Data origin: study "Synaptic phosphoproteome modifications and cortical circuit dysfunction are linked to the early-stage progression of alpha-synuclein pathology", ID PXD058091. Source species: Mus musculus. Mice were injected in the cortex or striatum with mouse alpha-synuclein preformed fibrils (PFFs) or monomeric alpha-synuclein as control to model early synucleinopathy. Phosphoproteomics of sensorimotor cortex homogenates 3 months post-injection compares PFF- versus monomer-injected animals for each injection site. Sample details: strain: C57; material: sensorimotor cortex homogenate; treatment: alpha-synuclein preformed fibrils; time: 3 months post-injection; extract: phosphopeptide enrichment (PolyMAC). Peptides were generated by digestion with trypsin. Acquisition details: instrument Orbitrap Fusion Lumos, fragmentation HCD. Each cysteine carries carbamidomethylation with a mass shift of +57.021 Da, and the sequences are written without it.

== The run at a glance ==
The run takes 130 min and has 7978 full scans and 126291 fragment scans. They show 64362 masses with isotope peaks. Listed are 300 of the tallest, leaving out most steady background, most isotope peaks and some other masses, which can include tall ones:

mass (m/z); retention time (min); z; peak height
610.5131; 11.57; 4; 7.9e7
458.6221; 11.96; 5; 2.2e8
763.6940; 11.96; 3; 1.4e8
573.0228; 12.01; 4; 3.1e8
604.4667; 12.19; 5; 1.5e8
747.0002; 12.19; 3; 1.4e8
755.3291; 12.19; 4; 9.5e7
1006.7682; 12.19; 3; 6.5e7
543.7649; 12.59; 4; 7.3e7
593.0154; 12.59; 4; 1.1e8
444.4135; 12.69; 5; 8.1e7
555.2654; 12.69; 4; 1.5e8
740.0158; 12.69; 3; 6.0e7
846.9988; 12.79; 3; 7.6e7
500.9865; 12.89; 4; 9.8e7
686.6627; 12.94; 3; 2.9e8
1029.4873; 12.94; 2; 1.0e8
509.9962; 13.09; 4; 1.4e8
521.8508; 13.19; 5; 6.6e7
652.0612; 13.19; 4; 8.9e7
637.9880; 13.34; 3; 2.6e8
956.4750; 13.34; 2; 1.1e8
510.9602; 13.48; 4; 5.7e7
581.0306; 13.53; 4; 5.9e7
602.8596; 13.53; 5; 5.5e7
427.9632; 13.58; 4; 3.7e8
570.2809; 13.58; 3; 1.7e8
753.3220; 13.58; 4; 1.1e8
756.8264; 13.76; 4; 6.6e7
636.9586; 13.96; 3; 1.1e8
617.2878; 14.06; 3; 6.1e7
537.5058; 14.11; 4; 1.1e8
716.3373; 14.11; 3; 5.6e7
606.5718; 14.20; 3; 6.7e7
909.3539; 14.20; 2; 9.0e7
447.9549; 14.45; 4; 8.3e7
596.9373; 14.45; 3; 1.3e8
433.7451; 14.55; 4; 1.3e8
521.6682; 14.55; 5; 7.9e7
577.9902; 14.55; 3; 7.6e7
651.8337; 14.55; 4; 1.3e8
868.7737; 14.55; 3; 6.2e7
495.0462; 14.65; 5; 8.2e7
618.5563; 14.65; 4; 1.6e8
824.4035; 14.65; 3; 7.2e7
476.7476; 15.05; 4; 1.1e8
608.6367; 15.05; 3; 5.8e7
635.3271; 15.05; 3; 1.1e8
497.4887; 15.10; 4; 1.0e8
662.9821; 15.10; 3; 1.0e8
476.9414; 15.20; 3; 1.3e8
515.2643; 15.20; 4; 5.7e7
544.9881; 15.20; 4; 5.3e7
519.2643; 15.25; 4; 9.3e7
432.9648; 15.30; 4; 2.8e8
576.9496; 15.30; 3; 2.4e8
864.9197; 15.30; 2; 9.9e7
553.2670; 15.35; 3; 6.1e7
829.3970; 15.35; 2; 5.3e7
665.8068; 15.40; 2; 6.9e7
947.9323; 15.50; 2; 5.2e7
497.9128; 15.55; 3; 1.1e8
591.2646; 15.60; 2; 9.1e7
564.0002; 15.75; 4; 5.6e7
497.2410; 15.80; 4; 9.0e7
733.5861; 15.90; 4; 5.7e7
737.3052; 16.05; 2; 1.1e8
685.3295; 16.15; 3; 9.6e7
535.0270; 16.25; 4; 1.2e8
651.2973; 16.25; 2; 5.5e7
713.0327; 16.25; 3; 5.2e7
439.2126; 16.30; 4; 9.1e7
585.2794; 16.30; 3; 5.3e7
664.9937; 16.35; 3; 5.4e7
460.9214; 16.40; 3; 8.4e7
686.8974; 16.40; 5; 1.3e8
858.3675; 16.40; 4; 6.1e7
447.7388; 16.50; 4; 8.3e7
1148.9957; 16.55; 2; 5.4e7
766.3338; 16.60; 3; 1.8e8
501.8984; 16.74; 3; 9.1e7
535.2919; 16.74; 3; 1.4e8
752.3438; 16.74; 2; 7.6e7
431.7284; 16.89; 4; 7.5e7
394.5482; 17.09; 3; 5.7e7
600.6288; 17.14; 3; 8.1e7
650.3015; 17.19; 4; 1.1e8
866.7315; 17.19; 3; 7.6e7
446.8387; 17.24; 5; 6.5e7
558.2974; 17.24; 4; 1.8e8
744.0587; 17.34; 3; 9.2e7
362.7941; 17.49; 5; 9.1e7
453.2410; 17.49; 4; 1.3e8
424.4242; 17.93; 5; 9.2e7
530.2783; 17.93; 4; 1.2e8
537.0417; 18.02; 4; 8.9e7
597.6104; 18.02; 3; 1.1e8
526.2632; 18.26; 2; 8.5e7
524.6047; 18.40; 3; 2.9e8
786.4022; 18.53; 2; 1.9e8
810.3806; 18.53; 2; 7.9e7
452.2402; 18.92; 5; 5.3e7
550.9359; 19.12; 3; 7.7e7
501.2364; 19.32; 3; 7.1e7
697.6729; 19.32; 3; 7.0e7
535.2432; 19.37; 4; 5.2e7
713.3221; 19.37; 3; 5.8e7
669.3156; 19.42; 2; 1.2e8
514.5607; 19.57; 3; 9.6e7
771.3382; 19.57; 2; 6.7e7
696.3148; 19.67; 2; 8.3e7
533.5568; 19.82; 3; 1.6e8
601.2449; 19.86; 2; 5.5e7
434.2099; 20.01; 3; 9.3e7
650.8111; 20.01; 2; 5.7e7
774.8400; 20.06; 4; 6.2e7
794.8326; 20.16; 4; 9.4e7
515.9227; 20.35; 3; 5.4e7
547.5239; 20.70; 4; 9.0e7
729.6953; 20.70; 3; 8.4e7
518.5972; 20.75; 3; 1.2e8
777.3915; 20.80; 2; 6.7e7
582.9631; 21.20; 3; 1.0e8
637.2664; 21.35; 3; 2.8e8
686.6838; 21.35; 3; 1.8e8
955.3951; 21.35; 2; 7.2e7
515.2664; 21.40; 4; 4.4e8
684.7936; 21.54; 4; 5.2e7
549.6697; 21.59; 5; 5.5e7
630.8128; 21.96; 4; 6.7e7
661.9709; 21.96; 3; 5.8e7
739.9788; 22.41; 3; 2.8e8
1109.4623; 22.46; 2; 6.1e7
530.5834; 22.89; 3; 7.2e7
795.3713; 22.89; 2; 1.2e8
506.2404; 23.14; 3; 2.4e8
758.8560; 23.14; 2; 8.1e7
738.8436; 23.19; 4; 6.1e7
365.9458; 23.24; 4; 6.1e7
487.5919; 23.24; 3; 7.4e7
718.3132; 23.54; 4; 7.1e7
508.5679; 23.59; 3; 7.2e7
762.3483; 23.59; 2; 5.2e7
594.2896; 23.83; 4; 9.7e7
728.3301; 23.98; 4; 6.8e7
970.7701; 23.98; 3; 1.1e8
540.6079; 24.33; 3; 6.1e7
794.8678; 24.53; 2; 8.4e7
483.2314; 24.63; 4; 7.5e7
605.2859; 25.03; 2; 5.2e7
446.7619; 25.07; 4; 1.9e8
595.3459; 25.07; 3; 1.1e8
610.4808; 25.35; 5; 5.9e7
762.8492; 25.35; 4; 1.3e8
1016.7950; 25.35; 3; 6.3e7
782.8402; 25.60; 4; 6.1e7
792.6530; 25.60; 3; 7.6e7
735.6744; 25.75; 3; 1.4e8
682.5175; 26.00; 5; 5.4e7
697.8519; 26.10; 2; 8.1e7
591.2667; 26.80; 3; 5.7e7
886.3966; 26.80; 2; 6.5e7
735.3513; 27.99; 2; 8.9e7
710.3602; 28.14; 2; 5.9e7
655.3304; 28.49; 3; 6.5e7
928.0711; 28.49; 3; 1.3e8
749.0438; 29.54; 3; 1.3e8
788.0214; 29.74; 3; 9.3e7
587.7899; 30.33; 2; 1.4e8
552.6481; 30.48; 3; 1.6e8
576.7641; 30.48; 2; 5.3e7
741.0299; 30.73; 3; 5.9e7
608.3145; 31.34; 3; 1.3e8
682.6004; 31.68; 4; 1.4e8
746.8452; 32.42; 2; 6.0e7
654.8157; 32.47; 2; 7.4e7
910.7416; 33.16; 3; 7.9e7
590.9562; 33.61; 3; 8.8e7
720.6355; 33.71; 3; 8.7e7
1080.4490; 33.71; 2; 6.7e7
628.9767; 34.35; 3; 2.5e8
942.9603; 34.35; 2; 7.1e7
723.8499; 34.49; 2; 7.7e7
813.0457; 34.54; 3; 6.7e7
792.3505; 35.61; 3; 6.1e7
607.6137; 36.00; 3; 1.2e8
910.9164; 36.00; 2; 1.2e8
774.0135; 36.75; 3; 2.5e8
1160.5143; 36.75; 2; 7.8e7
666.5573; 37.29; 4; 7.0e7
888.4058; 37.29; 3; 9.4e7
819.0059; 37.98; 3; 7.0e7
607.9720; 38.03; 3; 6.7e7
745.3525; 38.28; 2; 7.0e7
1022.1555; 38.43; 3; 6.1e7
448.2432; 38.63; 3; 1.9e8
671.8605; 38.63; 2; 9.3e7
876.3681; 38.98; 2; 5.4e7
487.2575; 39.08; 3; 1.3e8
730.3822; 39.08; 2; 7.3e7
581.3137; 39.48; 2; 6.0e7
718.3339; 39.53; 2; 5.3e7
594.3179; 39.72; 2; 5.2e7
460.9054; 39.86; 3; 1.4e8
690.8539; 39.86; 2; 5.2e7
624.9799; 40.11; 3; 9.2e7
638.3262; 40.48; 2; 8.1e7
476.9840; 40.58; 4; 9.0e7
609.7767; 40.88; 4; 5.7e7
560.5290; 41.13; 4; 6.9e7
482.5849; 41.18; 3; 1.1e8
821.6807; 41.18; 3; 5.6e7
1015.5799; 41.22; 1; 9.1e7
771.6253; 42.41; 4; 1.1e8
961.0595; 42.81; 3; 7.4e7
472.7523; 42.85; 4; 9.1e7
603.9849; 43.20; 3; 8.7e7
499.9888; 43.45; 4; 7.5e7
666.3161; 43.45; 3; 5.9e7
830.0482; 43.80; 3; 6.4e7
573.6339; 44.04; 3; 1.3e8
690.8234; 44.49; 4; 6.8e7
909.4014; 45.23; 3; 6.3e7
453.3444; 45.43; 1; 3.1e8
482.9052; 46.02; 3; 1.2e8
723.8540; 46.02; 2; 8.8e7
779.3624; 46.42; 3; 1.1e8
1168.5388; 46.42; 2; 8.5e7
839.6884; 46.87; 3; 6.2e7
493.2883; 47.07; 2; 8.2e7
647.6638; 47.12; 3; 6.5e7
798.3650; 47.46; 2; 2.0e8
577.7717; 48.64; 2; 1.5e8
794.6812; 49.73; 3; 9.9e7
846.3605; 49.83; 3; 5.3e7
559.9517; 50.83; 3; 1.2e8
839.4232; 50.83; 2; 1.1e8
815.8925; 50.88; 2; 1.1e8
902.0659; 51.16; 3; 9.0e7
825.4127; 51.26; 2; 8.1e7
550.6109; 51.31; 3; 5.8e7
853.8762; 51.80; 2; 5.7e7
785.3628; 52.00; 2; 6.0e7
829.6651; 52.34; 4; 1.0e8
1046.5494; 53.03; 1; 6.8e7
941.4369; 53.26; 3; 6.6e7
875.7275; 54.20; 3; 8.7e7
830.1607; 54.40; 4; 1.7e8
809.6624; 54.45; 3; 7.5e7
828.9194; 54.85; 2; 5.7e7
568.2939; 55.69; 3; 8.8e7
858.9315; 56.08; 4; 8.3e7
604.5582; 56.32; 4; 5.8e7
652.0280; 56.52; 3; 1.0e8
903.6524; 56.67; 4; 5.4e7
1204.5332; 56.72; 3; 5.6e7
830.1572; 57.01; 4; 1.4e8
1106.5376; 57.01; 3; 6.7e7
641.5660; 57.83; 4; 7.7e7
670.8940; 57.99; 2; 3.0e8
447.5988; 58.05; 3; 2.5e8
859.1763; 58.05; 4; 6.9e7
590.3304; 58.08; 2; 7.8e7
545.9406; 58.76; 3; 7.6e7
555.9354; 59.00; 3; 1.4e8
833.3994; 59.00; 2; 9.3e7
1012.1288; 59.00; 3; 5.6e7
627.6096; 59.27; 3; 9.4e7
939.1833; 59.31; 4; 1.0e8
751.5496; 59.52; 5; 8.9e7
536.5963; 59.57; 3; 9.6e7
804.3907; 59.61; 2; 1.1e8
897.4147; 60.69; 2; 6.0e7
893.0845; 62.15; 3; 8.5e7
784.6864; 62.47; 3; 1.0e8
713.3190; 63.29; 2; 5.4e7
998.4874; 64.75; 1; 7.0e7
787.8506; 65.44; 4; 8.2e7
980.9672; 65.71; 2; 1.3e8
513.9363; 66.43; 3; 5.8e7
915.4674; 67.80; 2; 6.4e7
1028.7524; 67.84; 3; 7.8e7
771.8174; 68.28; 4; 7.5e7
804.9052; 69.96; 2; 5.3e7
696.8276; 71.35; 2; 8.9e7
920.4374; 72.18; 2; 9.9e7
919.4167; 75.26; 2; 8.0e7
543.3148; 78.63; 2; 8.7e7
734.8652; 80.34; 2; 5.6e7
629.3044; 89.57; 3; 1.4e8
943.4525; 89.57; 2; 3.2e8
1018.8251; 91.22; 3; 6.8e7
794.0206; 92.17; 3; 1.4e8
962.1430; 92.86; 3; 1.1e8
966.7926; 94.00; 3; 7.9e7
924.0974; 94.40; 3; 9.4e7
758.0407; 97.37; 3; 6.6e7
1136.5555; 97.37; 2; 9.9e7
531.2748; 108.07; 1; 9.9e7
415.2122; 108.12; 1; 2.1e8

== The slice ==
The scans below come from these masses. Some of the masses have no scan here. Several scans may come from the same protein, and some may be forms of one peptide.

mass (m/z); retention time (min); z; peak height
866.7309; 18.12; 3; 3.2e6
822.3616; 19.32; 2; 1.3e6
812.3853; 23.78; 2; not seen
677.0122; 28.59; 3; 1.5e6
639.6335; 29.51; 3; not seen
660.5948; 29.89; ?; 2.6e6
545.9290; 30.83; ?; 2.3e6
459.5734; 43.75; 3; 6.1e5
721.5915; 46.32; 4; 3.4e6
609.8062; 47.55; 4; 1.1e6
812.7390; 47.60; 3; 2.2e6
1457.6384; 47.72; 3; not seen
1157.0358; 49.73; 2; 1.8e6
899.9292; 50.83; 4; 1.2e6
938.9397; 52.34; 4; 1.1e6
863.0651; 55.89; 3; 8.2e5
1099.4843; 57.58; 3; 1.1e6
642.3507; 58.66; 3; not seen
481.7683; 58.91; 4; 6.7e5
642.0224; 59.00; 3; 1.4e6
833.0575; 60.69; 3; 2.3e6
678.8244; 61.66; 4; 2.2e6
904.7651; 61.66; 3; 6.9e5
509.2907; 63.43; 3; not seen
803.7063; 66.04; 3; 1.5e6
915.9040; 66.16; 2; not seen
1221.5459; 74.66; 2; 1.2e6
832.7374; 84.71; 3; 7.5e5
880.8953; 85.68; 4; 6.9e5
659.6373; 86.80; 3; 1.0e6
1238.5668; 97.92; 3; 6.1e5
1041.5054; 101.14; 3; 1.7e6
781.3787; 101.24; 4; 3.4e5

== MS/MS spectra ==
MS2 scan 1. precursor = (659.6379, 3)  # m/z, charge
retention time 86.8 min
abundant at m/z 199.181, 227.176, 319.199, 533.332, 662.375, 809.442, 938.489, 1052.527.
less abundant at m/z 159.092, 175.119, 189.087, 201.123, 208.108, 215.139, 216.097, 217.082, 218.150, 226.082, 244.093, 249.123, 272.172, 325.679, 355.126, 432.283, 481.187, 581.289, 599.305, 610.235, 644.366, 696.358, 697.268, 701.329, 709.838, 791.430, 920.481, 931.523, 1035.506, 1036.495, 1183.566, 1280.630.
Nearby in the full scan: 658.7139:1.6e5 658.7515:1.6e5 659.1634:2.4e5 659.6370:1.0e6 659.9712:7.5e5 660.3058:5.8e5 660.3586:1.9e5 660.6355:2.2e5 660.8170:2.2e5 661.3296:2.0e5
Assigned peaks: 218.150 (y2 +AK); 319.199 (y3 +T); 432.283 (y4 +L); 533.332 (y5 +T); 662.375 (y6 +E); 809.442 (y7 +F); 938.489 (y8 +E); 1052.527 (y9 +N); 1183.566 (y10 +M); 1280.630 (y11 +P); 227.176 (b2 +LI); 201.123 (y2-NH3); 644.366 (y6-H2O); 791.430 (y7-H2O); 920.481 (y8-H2O); 1035.506 (y9-NH3); 599.305 (b6-H3PO4); 696.358 (b7-H3PO4); 199.181 (a2); 189.087 (SE-CO internal); 215.139 (TL internal); 216.097 (NE-CO internal); 217.082 (SE internal); 226.082 (NE-H2O internal); 244.093 (NE internal)
Rank 1: LISESS[Phospho]PMNEFETLTAK - uncertain, 55%; else LISES[Phospho]SPMNEFETLTAK - outside chance, 25%; else LIS[Phospho]ESSPMNEFETLTAK - outside chance, 20%

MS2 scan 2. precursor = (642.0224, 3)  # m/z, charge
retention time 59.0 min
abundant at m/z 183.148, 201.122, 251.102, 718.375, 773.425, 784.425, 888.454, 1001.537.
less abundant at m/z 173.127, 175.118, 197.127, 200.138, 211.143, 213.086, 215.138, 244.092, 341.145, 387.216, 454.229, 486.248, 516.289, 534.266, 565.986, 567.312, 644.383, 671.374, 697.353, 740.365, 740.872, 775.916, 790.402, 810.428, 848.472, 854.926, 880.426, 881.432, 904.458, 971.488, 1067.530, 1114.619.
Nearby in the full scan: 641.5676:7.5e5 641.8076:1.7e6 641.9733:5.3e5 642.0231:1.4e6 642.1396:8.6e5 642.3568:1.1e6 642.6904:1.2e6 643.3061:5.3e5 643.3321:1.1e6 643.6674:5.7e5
Assigned peaks: 175.118 (y1 +R); 516.289 (y4 +NNI); 644.383 (y5 +K); 773.425 (y6 +E); 387.216 (y6^2); 888.454 (y7 +D); 1001.537 (y8 +L); 1114.619 (y9 +L); 671.374 (y11^2 +NL); 784.425 (y13^2 +PE); 848.472 (y14^2 +K); 565.986 (y14^3); 697.353 (b6); 810.428 (b7 +L); 775.916 (y13-NH3^2); 567.312 (b10-H2O^2); 201.122 (a2); 244.092 (EN internal); 341.145 (PEN internal); 454.229 (PENL internal)
Rank 1: DLKPENLLLDEKNNIR - secure, 99%

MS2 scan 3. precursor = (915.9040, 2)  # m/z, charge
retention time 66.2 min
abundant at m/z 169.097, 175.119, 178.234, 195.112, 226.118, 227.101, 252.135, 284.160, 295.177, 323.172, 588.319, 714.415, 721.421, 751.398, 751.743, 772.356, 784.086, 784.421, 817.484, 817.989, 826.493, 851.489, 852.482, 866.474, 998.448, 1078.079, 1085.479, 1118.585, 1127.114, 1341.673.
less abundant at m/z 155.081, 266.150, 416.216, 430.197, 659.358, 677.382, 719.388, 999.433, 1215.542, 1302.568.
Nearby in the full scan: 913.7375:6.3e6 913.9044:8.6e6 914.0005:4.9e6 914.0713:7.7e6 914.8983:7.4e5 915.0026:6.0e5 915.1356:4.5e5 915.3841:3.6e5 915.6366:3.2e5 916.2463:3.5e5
Assigned peaks: 175.119 (y1 +R); 772.356 (y8); 998.448 (y10 +PE); 1085.479 (y11 +S); 1215.542 (y12-NH3); 1302.568 (y13-NH3); 266.150 (b3-H3PO4); 226.118 (PGA internal)
Rank 1: S[Phospho]PVFSFSPEPGAGDEAR at M+1 - uncertain, 40%; else SPVFS[Phospho]FSPEPGAGDEAR at M+1 - outside chance, 30%

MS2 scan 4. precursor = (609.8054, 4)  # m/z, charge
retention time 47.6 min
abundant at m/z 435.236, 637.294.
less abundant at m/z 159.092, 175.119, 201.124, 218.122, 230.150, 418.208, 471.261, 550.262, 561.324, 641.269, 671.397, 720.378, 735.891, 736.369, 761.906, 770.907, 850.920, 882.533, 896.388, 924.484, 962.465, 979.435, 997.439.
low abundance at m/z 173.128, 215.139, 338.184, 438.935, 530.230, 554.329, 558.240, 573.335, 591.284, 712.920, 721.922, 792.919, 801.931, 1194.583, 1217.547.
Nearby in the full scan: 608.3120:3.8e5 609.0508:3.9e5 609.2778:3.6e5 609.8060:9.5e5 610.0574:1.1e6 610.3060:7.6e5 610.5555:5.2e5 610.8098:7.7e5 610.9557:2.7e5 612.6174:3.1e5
Assigned peaks: 175.119 (y1 +R); 338.184 (y2 +Y); 435.236 (y3 +P); 218.122 (y3^2); 550.262 (y4 +D); 637.294 (y5 +S); 736.369 (y6 +V); 896.388 (y7 +C); 997.439 (y8 +T); 201.124 (b2 +VT); 882.533 (b8); 720.378 (b13^2); 770.907 (b14^2 +T); 850.920 (b15^2 +C); 418.208 (y3-NH3); 979.435 (y8-H2O); 573.335 (b11-H3PO4^2); 671.397 (b13-H3PO4^2); 721.922 (b14-H3PO4^2); 761.906 (b14-H2O^2); 801.931 (b15-H3PO4^2); 173.128 (a2); 215.139 (LT internal); 230.150 (TK internal); 554.329 (PNLTK internal)
Rank 1: VTKPNLTKPPS[Phospho]PVTCVSDPYR - probable, 90%; else VTKPNLT[Phospho]KPPSPVTCVSDPYR - outside chance, 5%

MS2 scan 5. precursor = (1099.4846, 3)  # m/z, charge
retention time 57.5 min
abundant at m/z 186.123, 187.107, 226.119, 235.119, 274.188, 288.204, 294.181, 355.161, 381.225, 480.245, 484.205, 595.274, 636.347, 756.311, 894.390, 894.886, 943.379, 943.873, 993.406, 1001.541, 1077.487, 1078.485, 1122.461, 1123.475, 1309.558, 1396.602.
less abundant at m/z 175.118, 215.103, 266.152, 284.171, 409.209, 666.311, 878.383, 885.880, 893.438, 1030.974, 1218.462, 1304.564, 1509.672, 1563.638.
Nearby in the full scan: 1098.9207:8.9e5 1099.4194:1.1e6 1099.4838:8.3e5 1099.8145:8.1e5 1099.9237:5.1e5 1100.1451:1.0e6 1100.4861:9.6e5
Assigned peaks: 175.118 (y1 +R); 288.204 (y2 +L); 893.438 (y7); 1309.558 (y11); 1396.602 (y12 +S); 1509.672 (y13 +L); 1030.974 (y19^2); 894.390 (b17^2); 756.311 (b7-H3PO4); 1218.462 (b11-H2O); 894.886 (b17^2 13C)
Rank 1: CDGS[Phospho]PRTPPSTPPATANLSADDDFQNTDLR - uncertain, 55%; else CDGSPRT[Phospho]PPSTPPATANLSADDDFQNTDLR - outside chance, 25%

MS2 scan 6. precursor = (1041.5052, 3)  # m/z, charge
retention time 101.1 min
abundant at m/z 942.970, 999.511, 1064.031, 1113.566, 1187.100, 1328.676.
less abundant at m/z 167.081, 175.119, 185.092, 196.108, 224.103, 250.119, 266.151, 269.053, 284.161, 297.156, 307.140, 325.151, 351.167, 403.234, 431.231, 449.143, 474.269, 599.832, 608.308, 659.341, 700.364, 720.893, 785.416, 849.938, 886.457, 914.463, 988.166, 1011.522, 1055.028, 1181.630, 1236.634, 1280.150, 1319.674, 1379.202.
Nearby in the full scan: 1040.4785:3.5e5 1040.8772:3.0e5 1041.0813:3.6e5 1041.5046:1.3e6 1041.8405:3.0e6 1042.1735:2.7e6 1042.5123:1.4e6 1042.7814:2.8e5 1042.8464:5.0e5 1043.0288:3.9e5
Assigned peaks: 175.119 (y1 +R); 403.234 (y3 +VE); 474.269 (y4 +A); 700.364 (y6 +PE); 599.832 (y11^2); 720.893 (y13^2 +LE); 785.416 (y14^2 +E); 849.938 (y15^2 +E); 914.463 (y16^2 +E); 942.970 (y17^2 +G); 999.511 (y18^2 +L); 1064.031 (y19^2 +E); 1113.566 (y20^2 +V); 1187.100 (y21^2 +F); 1236.634 (y22^2 +V); 1280.150 (y23^2 +S); 1328.676 (y24^2 +P); 1379.202 (y25^2 +T); 269.053 (b2 +TS[Phospho]); 1011.522 (y9-NH3); 1181.630 (y11-NH3); 1055.028 (y19-H2O^2); 1319.674 (y24-H2O^2); 449.143 (b4-H2O); 167.081 (PS-H2O internal); 185.092 (PS internal); 266.151 (PSV-H2O internal); 284.161 (PSV internal); 431.231 (PSVF internal); 659.341 (PSVFVE internal)
Rank 1: TS[Phospho]PTPSVFVELGEEELEAVTARPEAVER - probable, 90%; else T[Phospho]SPTPSVFVELGEEELEAVTARPEAVER - outside chance, 5%

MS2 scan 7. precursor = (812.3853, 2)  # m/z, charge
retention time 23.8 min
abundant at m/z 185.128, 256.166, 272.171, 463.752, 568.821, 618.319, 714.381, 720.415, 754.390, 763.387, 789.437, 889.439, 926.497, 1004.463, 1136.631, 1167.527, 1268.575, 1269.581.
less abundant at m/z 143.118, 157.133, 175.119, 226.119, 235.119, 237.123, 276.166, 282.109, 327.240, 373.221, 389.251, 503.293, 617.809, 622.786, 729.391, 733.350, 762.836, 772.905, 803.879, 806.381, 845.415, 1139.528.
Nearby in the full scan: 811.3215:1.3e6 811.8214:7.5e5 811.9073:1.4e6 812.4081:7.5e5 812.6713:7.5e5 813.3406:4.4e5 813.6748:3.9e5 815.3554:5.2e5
Assigned peaks: 175.119 (y1 +R); 272.171 (y2 +P); 373.221 (y3 +T); 720.415 (y6 +PLH); 617.809 (y10^2); 789.437 (y7-H3PO4); 926.497 (y8-H3PO4); 463.752 (y8-H3PO4^2); 1136.631 (y10-H3PO4); 568.821 (y10-H3PO4^2); 806.381 (b9-H3PO4); 803.879 (precursor-NH3^2)
Rank 1: SSGGTPLHS[Phospho]PLHTPR - secure, 99%

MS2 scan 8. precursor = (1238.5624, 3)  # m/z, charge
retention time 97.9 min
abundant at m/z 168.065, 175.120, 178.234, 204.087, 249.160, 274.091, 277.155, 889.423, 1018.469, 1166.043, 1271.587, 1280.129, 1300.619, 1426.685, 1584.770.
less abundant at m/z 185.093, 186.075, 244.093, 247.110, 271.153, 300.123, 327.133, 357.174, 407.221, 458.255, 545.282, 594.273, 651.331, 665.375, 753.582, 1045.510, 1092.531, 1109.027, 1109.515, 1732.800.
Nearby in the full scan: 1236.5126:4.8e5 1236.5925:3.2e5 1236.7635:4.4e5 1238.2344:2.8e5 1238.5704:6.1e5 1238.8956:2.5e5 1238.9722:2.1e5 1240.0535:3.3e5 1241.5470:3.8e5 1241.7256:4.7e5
Assigned peaks: 175.120 (y1 +R); 458.255 (y3 +PW); 545.282 (y4 +S); 889.423 (y7 +TNE); 1018.469 (y8 +E); 1300.619 (y11 +PGK); 277.155 (b2 +LY); 594.273 (b5 +TTD); 1426.685 (y13-H3PO4); 1584.770 (y15-H3PO4); 1109.027 (y20-H3PO4^2); 249.160 (a2); 185.093 (SP internal); 244.093 (DQ internal)
Rank 1: LYTTDQSTFDILQDLEFSAGS[Phospho]PGKETNESPWR at M+1 - probable, 85%

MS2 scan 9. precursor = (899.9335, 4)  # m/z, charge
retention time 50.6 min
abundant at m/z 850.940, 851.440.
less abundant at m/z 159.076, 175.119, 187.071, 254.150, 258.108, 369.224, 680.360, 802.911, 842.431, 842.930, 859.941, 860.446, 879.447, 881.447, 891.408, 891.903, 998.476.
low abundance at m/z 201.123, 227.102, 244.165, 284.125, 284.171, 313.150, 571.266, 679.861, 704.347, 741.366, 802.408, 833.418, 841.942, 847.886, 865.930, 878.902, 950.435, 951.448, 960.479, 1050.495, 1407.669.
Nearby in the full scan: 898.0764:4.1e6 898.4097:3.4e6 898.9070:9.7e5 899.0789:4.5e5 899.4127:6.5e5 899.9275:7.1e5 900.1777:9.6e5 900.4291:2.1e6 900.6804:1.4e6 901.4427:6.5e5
Assigned peaks: 175.119 (y1 +R); 369.224 (y3 +PP); 881.447 (y9); 704.347 (y14^2); 802.408 (y16^2 +PV); 1050.495 (y20^2); 187.071 (b2 +GE); 258.108 (b3 +A); 741.366 (b8-H2O); 159.076 (a2); 254.150 (PVG internal); 284.125 (GPE internal); 313.150 (PGSA internal); 802.911 (y16^2 13C)
Rank 1: GEAMATVVKPEESPAEVTS[Phospho]PVGPEKDPGSAAEPPR - outside chance, 25%; else GEAMATVVKPEES[Phospho]PAEVTSPVGPEKDPGSAAEPPR - outside chance, 20%; else GEAMAT[Phospho]VVKPEESPAEVTSPVGPEKDPGSAAEPPR - outside chance, 5%

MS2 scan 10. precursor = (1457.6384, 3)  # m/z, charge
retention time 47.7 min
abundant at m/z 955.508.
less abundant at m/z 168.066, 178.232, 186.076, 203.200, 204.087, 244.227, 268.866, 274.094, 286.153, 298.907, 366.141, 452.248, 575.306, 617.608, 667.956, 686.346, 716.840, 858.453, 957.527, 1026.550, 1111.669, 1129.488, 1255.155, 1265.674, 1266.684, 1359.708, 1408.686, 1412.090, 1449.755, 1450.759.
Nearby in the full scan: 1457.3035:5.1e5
Assigned peaks: 575.306 (y5); 858.453 (y8 +PSV); 955.508 (y9 +P); 1026.550 (y10 +A); 1265.674 (y13 +PAA); 1449.755 (y15 +PS); 286.153 (b5^2); 686.346 (b6 +D); 452.248 (PPSVA internal); 1266.684 (y13 13C); 1450.759 (y15 13C)
Rank 1: VKLDDDS[Phospho]EEDEESRECQESTSSVANPSPAAAPPSVAVEEK at M+2 - outside chance, 10%; else VKLDDDSEEDEESRECQESTSS[Phospho]VANPSPAAAPPSVAVEEK at M+2 - outside chance, 10%; else VKLDDDSEEDEESRECQES[Phospho]TSSVANPSPAAAPPSVAVEEK at M+2 - outside chance, 10%; else VKLDDDSEEDEESRECQESTS[Phospho]SVANPSPAAAPPSVAVEEK at M+2 - outside chance, 10%

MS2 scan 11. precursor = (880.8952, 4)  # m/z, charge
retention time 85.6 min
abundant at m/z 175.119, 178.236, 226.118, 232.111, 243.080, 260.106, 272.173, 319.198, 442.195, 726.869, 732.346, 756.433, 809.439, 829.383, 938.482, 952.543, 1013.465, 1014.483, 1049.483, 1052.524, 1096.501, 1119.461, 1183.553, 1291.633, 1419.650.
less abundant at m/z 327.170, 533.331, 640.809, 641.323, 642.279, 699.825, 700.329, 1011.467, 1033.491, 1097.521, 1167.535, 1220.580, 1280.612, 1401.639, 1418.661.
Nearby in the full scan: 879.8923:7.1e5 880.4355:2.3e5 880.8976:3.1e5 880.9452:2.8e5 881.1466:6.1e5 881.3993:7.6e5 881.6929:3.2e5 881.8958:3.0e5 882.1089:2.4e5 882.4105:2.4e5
Assigned peaks: 319.198 (y3 +TAK); 533.331 (y5 +TL); 809.439 (y7 +FE); 938.482 (y8 +E); 1052.524 (y9 +N); 1183.553 (y10 +M); 1280.612 (y11 +P); 640.809 (y11^2); 1167.535 (y20^2); 260.106 (b2 +VC); 829.383 (b15^2); 1401.639 (y25-H2O^2); 232.111 (a2); 442.195 (PQTD internal)
Rank 1: VCPQTDAENATDNKLISESS[Phospho]PMNEFETLTAK - uncertain, 45%; else VCPQTDAENATDNKLISES[Phospho]SPMNEFETLTAK - outside chance, 20%; else VCPQTDAENATDNKLIS[Phospho]ESSPMNEFETLTAK - outside chance, 20%

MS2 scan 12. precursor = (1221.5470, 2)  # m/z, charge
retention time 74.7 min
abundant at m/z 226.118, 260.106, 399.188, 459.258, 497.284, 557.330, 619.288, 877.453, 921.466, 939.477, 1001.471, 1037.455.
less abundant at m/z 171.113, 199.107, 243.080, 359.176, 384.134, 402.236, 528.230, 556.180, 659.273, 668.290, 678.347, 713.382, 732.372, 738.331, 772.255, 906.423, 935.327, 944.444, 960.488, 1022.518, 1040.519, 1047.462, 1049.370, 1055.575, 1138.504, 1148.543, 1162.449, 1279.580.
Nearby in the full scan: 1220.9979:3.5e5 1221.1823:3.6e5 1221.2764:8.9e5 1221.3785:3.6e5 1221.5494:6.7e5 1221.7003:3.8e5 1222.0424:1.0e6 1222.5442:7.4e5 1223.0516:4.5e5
Assigned peaks: 557.330 (y5); 1037.455 (y9); 1138.504 (y10 +T); 260.106 (b2 +MQ); 359.176 (b3 +V); 713.382 (y7-H3PO4); 939.477 (y9-H3PO4); 1040.519 (y10-H3PO4); 243.080 (b2-NH3); 399.188 (PTAE internal); 528.230 (PTAEE internal); 659.273 (PTAEEM internal)
Rank 1: MQVPTAEEMSSLTPESS[Phospho]PELAK - favoured, 75%; else MQVPTAEEMSSLTPES[Phospho]SPELAK - outside chance, 10%
Another precursor seems to contribute: DMHGDSEYNIMFGPDICGPGTK (2+, m/z 1221.02): 384.134 (b3); 402.236 (y4); 459.258 (y5); 556.180 (b5); 619.288 (y6); 732.372 (y7); 772.255 (b7); 935.327 (b8); 1001.471 (y10); 1049.370 (b9); 1148.543 (y11); 1162.449 (b10); 1279.580 (y12)

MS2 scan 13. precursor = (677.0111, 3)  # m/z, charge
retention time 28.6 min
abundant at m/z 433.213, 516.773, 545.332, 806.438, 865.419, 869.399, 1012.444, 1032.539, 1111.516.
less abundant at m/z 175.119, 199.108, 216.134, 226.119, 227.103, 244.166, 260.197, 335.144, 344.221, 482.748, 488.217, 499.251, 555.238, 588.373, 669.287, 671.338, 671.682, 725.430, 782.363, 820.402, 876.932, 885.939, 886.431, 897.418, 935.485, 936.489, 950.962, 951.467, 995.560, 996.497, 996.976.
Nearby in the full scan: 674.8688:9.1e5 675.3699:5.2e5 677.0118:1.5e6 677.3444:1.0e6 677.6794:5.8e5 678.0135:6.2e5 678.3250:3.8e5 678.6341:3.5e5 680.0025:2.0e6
Assigned peaks: 260.197 (y2 +IK); 545.332 (y5 +PTS); 806.438 (y7 +FN); 935.485 (y8 +E); 1032.539 (y9 +P); 516.773 (y9^2); 950.962 (y16^2); 555.238 (b4); 669.287 (b5 +N); 335.144 (b5^2); 782.363 (b6 +L); 869.399 (b7 +S); 499.251 (b8^2 +K); 671.338 (precursor-NH3^3); 199.108 (PT internal); 216.134 (SK internal); 227.103 (PE internal); 488.217 (PEFN internal); 951.467 (y16^2 13C)
Rank 1: KCEHNLSKPEFNPTSIK - secure, 99%

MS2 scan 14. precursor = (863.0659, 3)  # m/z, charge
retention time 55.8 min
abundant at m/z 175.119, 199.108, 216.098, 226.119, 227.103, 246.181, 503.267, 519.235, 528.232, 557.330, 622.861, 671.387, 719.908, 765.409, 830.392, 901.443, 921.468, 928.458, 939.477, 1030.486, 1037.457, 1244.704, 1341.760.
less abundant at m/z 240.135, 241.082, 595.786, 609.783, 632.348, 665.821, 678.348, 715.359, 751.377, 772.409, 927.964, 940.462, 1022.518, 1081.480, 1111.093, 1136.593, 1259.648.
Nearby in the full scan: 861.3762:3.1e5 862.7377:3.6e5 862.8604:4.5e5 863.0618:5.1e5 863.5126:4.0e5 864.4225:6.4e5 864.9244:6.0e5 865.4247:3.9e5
Assigned peaks: 557.330 (y5); 1037.457 (y9); 519.235 (y9^2); 503.267 (b4); 772.409 (b7 +PTA); 901.443 (b8 +E); 1030.486 (b9 +E); 939.477 (y9-H3PO4); 528.232 (PTAEE internal)
Rank 1: KM[Oxidation]QVPTAEEMSSLTPESS[Phospho]PELAK at M+1 - favoured, 65%; else KM[Oxidation]QVPTAEEMSSLTPES[Phospho]SPELAK at M+1 - outside chance, 25%

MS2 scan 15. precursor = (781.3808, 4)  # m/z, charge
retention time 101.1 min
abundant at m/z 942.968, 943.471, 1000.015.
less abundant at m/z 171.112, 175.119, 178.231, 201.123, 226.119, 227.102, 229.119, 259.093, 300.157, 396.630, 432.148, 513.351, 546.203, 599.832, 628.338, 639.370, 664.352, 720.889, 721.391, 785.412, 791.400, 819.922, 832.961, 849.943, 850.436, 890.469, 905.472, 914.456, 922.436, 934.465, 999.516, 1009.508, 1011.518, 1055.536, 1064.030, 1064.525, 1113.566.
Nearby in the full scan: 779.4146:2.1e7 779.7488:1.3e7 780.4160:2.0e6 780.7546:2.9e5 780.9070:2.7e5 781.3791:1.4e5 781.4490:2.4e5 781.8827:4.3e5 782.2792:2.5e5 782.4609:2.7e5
Same neutral mass as scan 6, in a different charge state and at about the same time. Recurring here: scan 6's y13^2, y14^2, y15^2, y16^2, y17^2, y18^2, y19^2 and y20^2.
Assigned peaks: 175.119 (y1 +R); 599.832 (y11^2); 664.352 (y12^2 +E); 720.889 (y13^2 +L); 785.412 (y14^2 +E); 849.943 (y15^2 +E); 914.456 (y16^2 +E); 942.968 (y17^2 +G); 999.516 (y18^2 +L); 1064.030 (y19^2 +E); 1113.566 (y20^2 +V); 1011.518 (y9-NH3); 300.157 (ELG internal); 943.471 (y17^2 13C); 1000.015 (y18^2 13C); 1064.525 (y19^2 13C)
Rank 1: TS[Phospho]PTPSVFVELGEEELEAVTARPEAVER - uncertain, 50%; else TSPT[Phospho]PSVFVELGEEELEAVTARPEAVER - outside chance, 25%; else TSPTPS[Phospho]VFVELGEEELEAVTARPEAVER - outside chance, 10%

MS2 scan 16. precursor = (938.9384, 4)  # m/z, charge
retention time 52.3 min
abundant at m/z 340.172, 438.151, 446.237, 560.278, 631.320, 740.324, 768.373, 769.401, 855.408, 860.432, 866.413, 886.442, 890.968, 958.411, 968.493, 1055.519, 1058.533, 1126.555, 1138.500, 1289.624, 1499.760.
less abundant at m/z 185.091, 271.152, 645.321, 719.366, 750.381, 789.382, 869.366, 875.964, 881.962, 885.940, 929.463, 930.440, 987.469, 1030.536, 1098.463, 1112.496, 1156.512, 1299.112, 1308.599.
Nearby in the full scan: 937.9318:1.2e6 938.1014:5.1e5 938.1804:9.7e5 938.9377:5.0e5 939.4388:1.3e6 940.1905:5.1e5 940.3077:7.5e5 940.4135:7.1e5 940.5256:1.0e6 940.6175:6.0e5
Assigned peaks: 446.237 (y4); 560.278 (y5 +N); 631.320 (y6 +A); 768.373 (y7 +H); 855.408 (y8 +S); 968.493 (y9 +I); 1055.519 (y10 +S); 1126.555 (y11 +A); 1289.624 (y12 +Y); 645.321 (y12^2); 1499.760 (y14 +PI); 750.381 (y14^2); 885.940 (y17^2 +PSS); 929.463 (y18^2 +S); 1299.112 (y26^2); 866.413 (y26^3); 271.152 (b2 +NR); 438.151 (b3 +S[Phospho]); 958.411 (b9); 1156.512 (b11 +PT); 340.172 (b3-H3PO4); 869.366 (b8-H2O); 860.432 (b9-H3PO4); 1058.533 (b11-H3PO4); 1138.500 (b11-H2O); 185.091 (PS internal); 886.442 (y17^2 13C)
Rank 1: NRS[Phospho]PPPGTAPTPGPSSAQDSPSSPIYASISHANPSSR - probable, 90%

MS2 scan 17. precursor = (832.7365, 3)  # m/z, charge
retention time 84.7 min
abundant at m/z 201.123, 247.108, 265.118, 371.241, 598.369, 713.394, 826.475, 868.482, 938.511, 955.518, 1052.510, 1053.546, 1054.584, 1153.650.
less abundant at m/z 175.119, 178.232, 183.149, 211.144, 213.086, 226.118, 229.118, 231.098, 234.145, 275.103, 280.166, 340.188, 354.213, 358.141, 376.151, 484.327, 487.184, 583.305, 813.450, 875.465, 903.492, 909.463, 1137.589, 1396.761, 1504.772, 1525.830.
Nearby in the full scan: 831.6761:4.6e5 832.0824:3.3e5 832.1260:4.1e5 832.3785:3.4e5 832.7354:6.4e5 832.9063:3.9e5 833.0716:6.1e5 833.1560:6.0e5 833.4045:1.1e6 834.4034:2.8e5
Assigned peaks: 175.119 (y1 +R); 371.241 (y3 +PV); 484.327 (y4 +I); 598.369 (y5 +N); 713.394 (y6 +D); 826.475 (y7 +L); 955.518 (y8 +E); 1054.584 (y9 +V); 1153.650 (y10 +V); 1396.761 (y12 +DK); 1525.830 (y13 +E); 868.482 (y15^2 +PL); 354.213 (y3-NH3); 938.511 (y8-NH3); 1053.546 (y19-H3PO4^2); 275.103 (b2-H2O); 376.151 (b3-H2O); 265.118 (a2); 183.149 (PL-CO internal); 201.123 (VE-CO internal); 211.144 (PL internal); 213.086 (TE-H2O internal); 229.118 (VE internal); 231.098 (TE internal); 340.188 (PLE internal); 583.305 (PLEDK internal)
Rank 1: EYTEAS[Phospho]PLEDKVVELDNIPVR - secure, 99%

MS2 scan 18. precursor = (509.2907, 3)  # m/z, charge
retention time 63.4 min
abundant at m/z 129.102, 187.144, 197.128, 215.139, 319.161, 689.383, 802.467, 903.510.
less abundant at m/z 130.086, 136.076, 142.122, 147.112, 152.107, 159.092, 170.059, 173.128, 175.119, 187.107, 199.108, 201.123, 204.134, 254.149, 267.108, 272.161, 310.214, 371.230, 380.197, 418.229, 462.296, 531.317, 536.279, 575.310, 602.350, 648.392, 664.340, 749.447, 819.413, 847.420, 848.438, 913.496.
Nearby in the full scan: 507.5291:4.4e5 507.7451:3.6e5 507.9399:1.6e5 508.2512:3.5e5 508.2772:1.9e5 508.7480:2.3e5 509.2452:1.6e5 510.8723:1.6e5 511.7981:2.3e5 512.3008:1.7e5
Assigned peaks: 147.112 (y1 +K); 462.296 (y4 +TLT); 648.392 (y6 +SV); 749.447 (y7 +T); 531.317 (y10^2 +AQL); 536.279 (b5); 664.340 (b6 +Q); 129.102 (y1-H2O); 130.086 (y1-NH3); 187.107 (a2)
Rank 1: DVHLAQLTSVTLTK - probable, 90%
Another precursor seems to contribute: LTLSALVDGK (2+, m/z 508.80): 204.134 (y2); 215.139 (b2); 319.161 (y3); 418.229 (y4); 602.350 (y6); 689.383 (y7); 802.467 (y8); 903.510 (y9)

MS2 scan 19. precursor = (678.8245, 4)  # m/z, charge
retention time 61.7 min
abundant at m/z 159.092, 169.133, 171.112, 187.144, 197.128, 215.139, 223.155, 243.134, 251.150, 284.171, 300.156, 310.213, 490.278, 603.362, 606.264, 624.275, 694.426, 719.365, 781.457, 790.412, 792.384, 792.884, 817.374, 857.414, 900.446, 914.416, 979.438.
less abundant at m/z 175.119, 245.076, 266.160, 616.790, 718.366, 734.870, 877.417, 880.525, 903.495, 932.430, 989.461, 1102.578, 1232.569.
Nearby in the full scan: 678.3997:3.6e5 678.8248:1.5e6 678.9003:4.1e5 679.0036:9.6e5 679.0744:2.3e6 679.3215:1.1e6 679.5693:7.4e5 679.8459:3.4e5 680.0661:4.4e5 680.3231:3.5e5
Assigned peaks: 284.171 (y2 +HK); 694.426 (y6); 781.457 (y7 +S); 880.525 (y8 +V); 734.870 (y13^2); 792.384 (y14^2 +D); 914.416 (y16^2 +DE); 215.139 (b2 +LT); 266.160 (y2-H2O); 197.128 (b2-H2O); 310.213 (b3-H2O); 187.144 (a2); 300.156 (LEG internal); 792.884 (y14^2 13C)
Rank 1: LTLEGLEEDEDDDDDKVSPTVLHK - probable, 90%

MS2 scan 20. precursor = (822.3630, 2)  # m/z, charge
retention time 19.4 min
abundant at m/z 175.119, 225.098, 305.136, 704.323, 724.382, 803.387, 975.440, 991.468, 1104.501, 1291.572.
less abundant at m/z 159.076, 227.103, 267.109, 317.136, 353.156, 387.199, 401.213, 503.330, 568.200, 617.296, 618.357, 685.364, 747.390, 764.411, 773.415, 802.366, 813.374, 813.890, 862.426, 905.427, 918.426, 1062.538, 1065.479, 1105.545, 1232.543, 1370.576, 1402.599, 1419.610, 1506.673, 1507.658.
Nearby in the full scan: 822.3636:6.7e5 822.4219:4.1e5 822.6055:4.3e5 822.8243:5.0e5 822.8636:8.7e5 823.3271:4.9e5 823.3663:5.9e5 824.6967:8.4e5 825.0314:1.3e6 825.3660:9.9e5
Assigned peaks: 175.119 (y1 +R); 387.199 (y3 +PD); 685.364 (y6 +GLQ); 1065.479 (y9 +CGY); 1291.572 (y11 +PE); 1506.673 (y13 +SQ); 225.098 (b2 +HS); 353.156 (b3 +Q); 1402.599 (y12-NH3)
Rank 1: HSQPECGYGLQPDR - secure, 99%

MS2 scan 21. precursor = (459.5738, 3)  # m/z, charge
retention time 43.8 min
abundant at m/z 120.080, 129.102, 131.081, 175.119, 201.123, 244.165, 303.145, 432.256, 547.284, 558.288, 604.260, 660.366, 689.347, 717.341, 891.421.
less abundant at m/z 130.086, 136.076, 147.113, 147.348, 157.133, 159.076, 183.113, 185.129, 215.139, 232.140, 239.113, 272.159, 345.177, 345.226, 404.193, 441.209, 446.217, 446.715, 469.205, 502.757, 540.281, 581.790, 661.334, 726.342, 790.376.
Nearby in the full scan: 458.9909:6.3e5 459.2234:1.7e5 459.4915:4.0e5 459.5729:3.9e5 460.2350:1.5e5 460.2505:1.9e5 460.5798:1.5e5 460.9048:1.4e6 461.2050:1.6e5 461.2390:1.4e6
Assigned peaks: 303.145 (y2 +HF); 404.193 (y3 +T); 661.334 (y5 +KE); 790.376 (y6 +E); 891.421 (y7 +T); 446.217 (y7^2); 502.757 (y8^2 +I); 581.790 (y10^2 +SA); 215.139 (b2 +TI); 272.159 (ISA internal); 120.080 (imm(F))
Rank 1: TISAITEKETHF - secure, 99%

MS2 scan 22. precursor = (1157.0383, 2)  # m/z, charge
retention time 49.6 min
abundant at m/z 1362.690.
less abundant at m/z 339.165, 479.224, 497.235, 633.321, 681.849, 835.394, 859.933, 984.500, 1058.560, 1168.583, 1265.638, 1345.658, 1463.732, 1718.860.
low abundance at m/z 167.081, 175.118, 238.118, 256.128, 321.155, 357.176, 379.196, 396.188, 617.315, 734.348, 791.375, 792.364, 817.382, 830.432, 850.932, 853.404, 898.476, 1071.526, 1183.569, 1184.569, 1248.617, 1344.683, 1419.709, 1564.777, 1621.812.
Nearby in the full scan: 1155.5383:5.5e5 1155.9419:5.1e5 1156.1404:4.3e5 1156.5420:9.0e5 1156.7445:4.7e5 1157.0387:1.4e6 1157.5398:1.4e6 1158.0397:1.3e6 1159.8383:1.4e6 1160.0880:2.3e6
Assigned peaks: 175.118 (y1 +R); 617.315 (y6); 830.432 (y9 +GGV); 984.500 (y11 +PG); 1071.526 (y12 +S); 1168.583 (y13 +P); 1265.638 (y14 +P); 633.321 (y14^2); 1362.690 (y15 +P); 681.849 (y15^2); 1463.732 (y16 +T); 1564.777 (y17 +T); 1621.812 (y18 +G); 1718.860 (y19 +P); 859.933 (y19^2); 256.128 (b3 +ASP); 357.176 (b4 +T); 1248.617 (y14-NH3); 1344.683 (y15-H2O); 1345.658 (y15-NH3); 850.932 (y19-H2O^2); 238.118 (b3-H2O); 339.165 (b4-H2O); 396.188 (b5-H2O); 497.235 (b6-H3PO4); 853.404 (b10-H3PO4); 379.196 (PPPS internal)
Rank 1: ASPTGT[Phospho]PGTTPPPSPGGGVGGAAWR - probable, 90%; else ASPT[Phospho]GTPGTTPPPSPGGGVGGAAWR - outside chance, 5%

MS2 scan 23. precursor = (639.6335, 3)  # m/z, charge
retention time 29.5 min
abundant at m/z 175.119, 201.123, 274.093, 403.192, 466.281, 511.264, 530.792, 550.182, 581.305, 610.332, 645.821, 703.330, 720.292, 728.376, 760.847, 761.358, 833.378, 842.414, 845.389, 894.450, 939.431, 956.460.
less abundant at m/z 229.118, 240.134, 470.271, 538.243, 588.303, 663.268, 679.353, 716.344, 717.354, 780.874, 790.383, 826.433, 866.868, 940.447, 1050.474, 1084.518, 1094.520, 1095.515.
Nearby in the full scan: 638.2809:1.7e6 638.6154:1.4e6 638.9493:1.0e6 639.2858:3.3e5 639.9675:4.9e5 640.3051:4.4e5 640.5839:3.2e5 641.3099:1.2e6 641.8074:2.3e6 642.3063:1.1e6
Assigned peaks: 175.119 (y1 +R); 466.281 (y3 +YK); 581.305 (y4 +D); 728.376 (y5 +F); 842.414 (y6 +N); 956.460 (y7 +N); 1084.518 (y8 +Q); 550.182 (b4); 663.268 (b5 +L); 720.292 (b6 +G); 833.378 (b7 +I); 538.243 (b9^2 +QN); 939.431 (y7-NH3)
Rank 1: DCHHLGIQNNFDYKR - secure, 99%

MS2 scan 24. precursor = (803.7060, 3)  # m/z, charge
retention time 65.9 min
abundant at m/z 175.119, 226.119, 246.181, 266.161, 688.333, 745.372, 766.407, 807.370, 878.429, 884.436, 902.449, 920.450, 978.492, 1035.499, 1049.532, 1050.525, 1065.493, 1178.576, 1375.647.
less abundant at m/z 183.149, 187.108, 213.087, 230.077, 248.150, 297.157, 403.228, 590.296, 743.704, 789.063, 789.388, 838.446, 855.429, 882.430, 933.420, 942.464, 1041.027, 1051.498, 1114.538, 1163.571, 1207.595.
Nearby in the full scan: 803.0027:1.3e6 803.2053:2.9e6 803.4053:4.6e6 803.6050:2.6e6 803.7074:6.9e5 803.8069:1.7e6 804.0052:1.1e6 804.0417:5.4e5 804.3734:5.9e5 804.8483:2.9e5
Assigned peaks: 175.119 (y1 +R); 403.228 (y3 +VE); 807.370 (y7); 920.450 (y8 +L); 1163.571 (y10 +KD); 1375.647 (y12 +PD); 688.333 (y12^2); 902.449 (y8-H2O); 183.149 (a2)
Rank 1: LPS[Phospho]SDNLQVPDKDLGTMDVER - uncertain, 50%; else LPSS[Phospho]DNLQVPDKDLGTMDVER - uncertain, 40%

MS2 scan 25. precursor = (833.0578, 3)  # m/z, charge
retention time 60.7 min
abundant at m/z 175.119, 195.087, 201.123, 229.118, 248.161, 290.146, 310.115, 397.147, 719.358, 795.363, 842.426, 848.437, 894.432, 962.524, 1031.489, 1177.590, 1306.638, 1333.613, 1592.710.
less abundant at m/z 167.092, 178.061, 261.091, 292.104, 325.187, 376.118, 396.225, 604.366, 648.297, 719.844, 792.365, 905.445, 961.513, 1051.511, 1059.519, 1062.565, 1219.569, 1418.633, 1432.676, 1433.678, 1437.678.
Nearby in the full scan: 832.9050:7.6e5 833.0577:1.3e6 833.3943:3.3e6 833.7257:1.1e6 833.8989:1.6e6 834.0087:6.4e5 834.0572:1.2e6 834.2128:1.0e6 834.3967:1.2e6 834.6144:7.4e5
Assigned peaks: 175.119 (y1 +R); 290.146 (y2 +D); 648.297 (y6); 795.363 (y7 +F); 894.432 (y8 +V); 1031.489 (y9 +H); 1219.569 (y11 +ST); 1333.613 (y12 +N); 1432.676 (y13 +V); 1592.710 (y14 +C); 195.087 (b2 +GH); 310.115 (b3 +D); 397.147 (b4 +S); 792.365 (b8); 905.445 (b9 +I); 292.104 (b3-H2O); 167.092 (a2); 325.187 (PIN internal); 396.225 (PINA internal); 1433.678 (y13 13C)
Rank 1: GHDSPINAICVNSTHVFTAADDR - secure, 99%

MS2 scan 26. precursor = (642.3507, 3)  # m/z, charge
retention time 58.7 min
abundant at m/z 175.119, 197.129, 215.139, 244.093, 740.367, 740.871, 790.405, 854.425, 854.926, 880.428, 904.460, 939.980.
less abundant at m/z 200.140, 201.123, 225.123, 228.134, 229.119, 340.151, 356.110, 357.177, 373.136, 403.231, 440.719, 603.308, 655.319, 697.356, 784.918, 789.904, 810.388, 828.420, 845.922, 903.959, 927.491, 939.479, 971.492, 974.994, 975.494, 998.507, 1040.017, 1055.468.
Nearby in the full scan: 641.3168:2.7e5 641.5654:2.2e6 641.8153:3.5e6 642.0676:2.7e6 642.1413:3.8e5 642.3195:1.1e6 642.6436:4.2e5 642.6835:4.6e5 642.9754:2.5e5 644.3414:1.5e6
Assigned peaks: 175.119 (y1 +R); 403.231 (y3 +N[Deamidated]I); 784.918 (y13^2); 229.119 (b2 +DL); 697.356 (b6); 201.123 (a2)
Rank 1: DLKPENLLLDEKNN[Deamidated]IR - outside chance, 20%; else DLKPENLLLDEKN[Deamidated]NIR - outside chance, 10%

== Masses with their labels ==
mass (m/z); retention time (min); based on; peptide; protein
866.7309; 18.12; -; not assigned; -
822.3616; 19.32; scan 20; HSQPECGYGLQPDR; Gpcpd1
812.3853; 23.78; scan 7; SSGGTPLHS[Phospho]PLHTPR; Brsk1
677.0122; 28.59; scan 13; KCEHNLSKPEFNPTSIK; Dctn4
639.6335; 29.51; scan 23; DCHHLGIQNNFDYKR; Samhd1
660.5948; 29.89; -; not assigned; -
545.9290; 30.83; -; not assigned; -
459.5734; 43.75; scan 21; TISAITEKETHF; Slc6a11
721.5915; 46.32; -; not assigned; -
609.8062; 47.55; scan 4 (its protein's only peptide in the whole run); VTKPNLTKPPS[Phospho]PVTCVSDPYR (site uncertain); Tut7 (rests on one peptide)
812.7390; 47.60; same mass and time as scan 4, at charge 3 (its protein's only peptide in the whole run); VTKPNLTKPPS[Phospho]PVTCVSDPYR (site uncertain); Tut7 (rests on one peptide)
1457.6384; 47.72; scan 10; VKLDDDS[Phospho]EEDEESRECQESTSSVANPSPAAAPPSVAVEEK at M+2 (only a guess); Sfswap, if the peptide is right
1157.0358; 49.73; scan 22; ASPTGT[Phospho]PGTTPPPSPGGGVGGAAWR (site uncertain); Brsk1
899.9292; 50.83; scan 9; GEAMATVVKPEESPAEVTS[Phospho]PVGPEKDPGSAAEPPR (only a guess); Scaf4, if the peptide is right
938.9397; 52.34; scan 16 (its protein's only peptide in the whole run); NRS[Phospho]PPPGTAPTPGPSSAQDSPSSPIYASISHANPSSR; Whrn (rests on one peptide)
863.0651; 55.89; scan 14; KM[Oxidation]QVPTAEEMSSLTPESS[Phospho]PELAK at M+1 (site uncertain); Brsk1
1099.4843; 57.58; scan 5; CDGS[Phospho]PRTPPSTPPATANLSADDDFQNTDLR (site uncertain); Samhd1
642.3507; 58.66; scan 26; DLKPENLLLDEKNN[Deamidated]IR (only a guess); Brsk1, if the peptide is right
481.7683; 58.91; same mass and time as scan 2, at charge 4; DLKPENLLLDEKNNIR; Brsk1
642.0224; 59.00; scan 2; DLKPENLLLDEKNNIR; Brsk1
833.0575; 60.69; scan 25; GHDSPINAICVNSTHVFTAADDR; Kif21a
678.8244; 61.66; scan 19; LTLEGLEEDEDDDDDKVSPTVLHK; Gpcpd1
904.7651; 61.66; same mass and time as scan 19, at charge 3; LTLEGLEEDEDDDDDKVSPTVLHK; Gpcpd1
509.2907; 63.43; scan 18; DVHLAQLTSVTLTK; Vps13a
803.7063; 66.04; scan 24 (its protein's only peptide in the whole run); LPS[Phospho]SDNLQVPDKDLGTMDVER (site uncertain); Chrm3 (rests on one peptide)
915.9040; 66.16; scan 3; S[Phospho]PVFSFSPEPGAGDEAR at M+1 (only a guess); Brsk1, if the peptide is right
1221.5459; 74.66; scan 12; MQVPTAEEMSSLTPESS[Phospho]PELAK (site uncertain); Brsk1
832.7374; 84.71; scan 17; EYTEAS[Phospho]PLEDKVVELDNIPVR; Vps13a
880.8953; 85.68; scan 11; VCPQTDAENATDNKLISESS[Phospho]PMNEFETLTAK (site uncertain); Kif21a
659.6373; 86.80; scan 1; LISESS[Phospho]PMNEFETLTAK (site uncertain); Kif21a
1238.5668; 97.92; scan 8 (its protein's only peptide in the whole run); LYTTDQSTFDILQDLEFSAGS[Phospho]PGKETNESPWR at M+1; Nr3c1 (rests on one peptide)
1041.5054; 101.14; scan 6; TS[Phospho]PTPSVFVELGEEELEAVTARPEAVER (site uncertain); Bcl2l13
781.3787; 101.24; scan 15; TS[Phospho]PTPSVFVELGEEELEAVTARPEAVER (site uncertain); Bcl2l13

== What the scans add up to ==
- Scans 1, 11 and 25: 3 peptides of Kinesin-like protein KIF21A (Kif21a, Q9QXL2). These scans cover residues 239-269 and 1622-1644 of its 1672 residues.
- Scans 2, 7, 12, 14 and 22: 5 peptides of Serine/threonine-protein kinase BRSK1 (Brsk1, Q5RJI5). These scans cover residues 156-171, 511-550 and 570-592 of its 778 residues. Scans 3 and 26 may belong here too.
- Scans 5 and 23: 2 peptides of Deoxynucleoside triphosphate triphosphohydrolase SAMHD1 (Samhd1, Q60710). These scans cover residues 46-75 and 351-365 of its 658 residues.
- Scans 17 and 18: 2 peptides of Intermembrane lipid transfer protein VPS13A (Vps13a, Q5H8C4). These scans cover residues 608-621 and 2576-2596 of its 3166 residues.
- Scans 19 and 20: 2 peptides of Glycerophosphocholine phosphodiesterase GPCPD1 (Gpcpd1, Q8C0L9). These scans cover residues 161-184 and 203-216 of its 675 residues.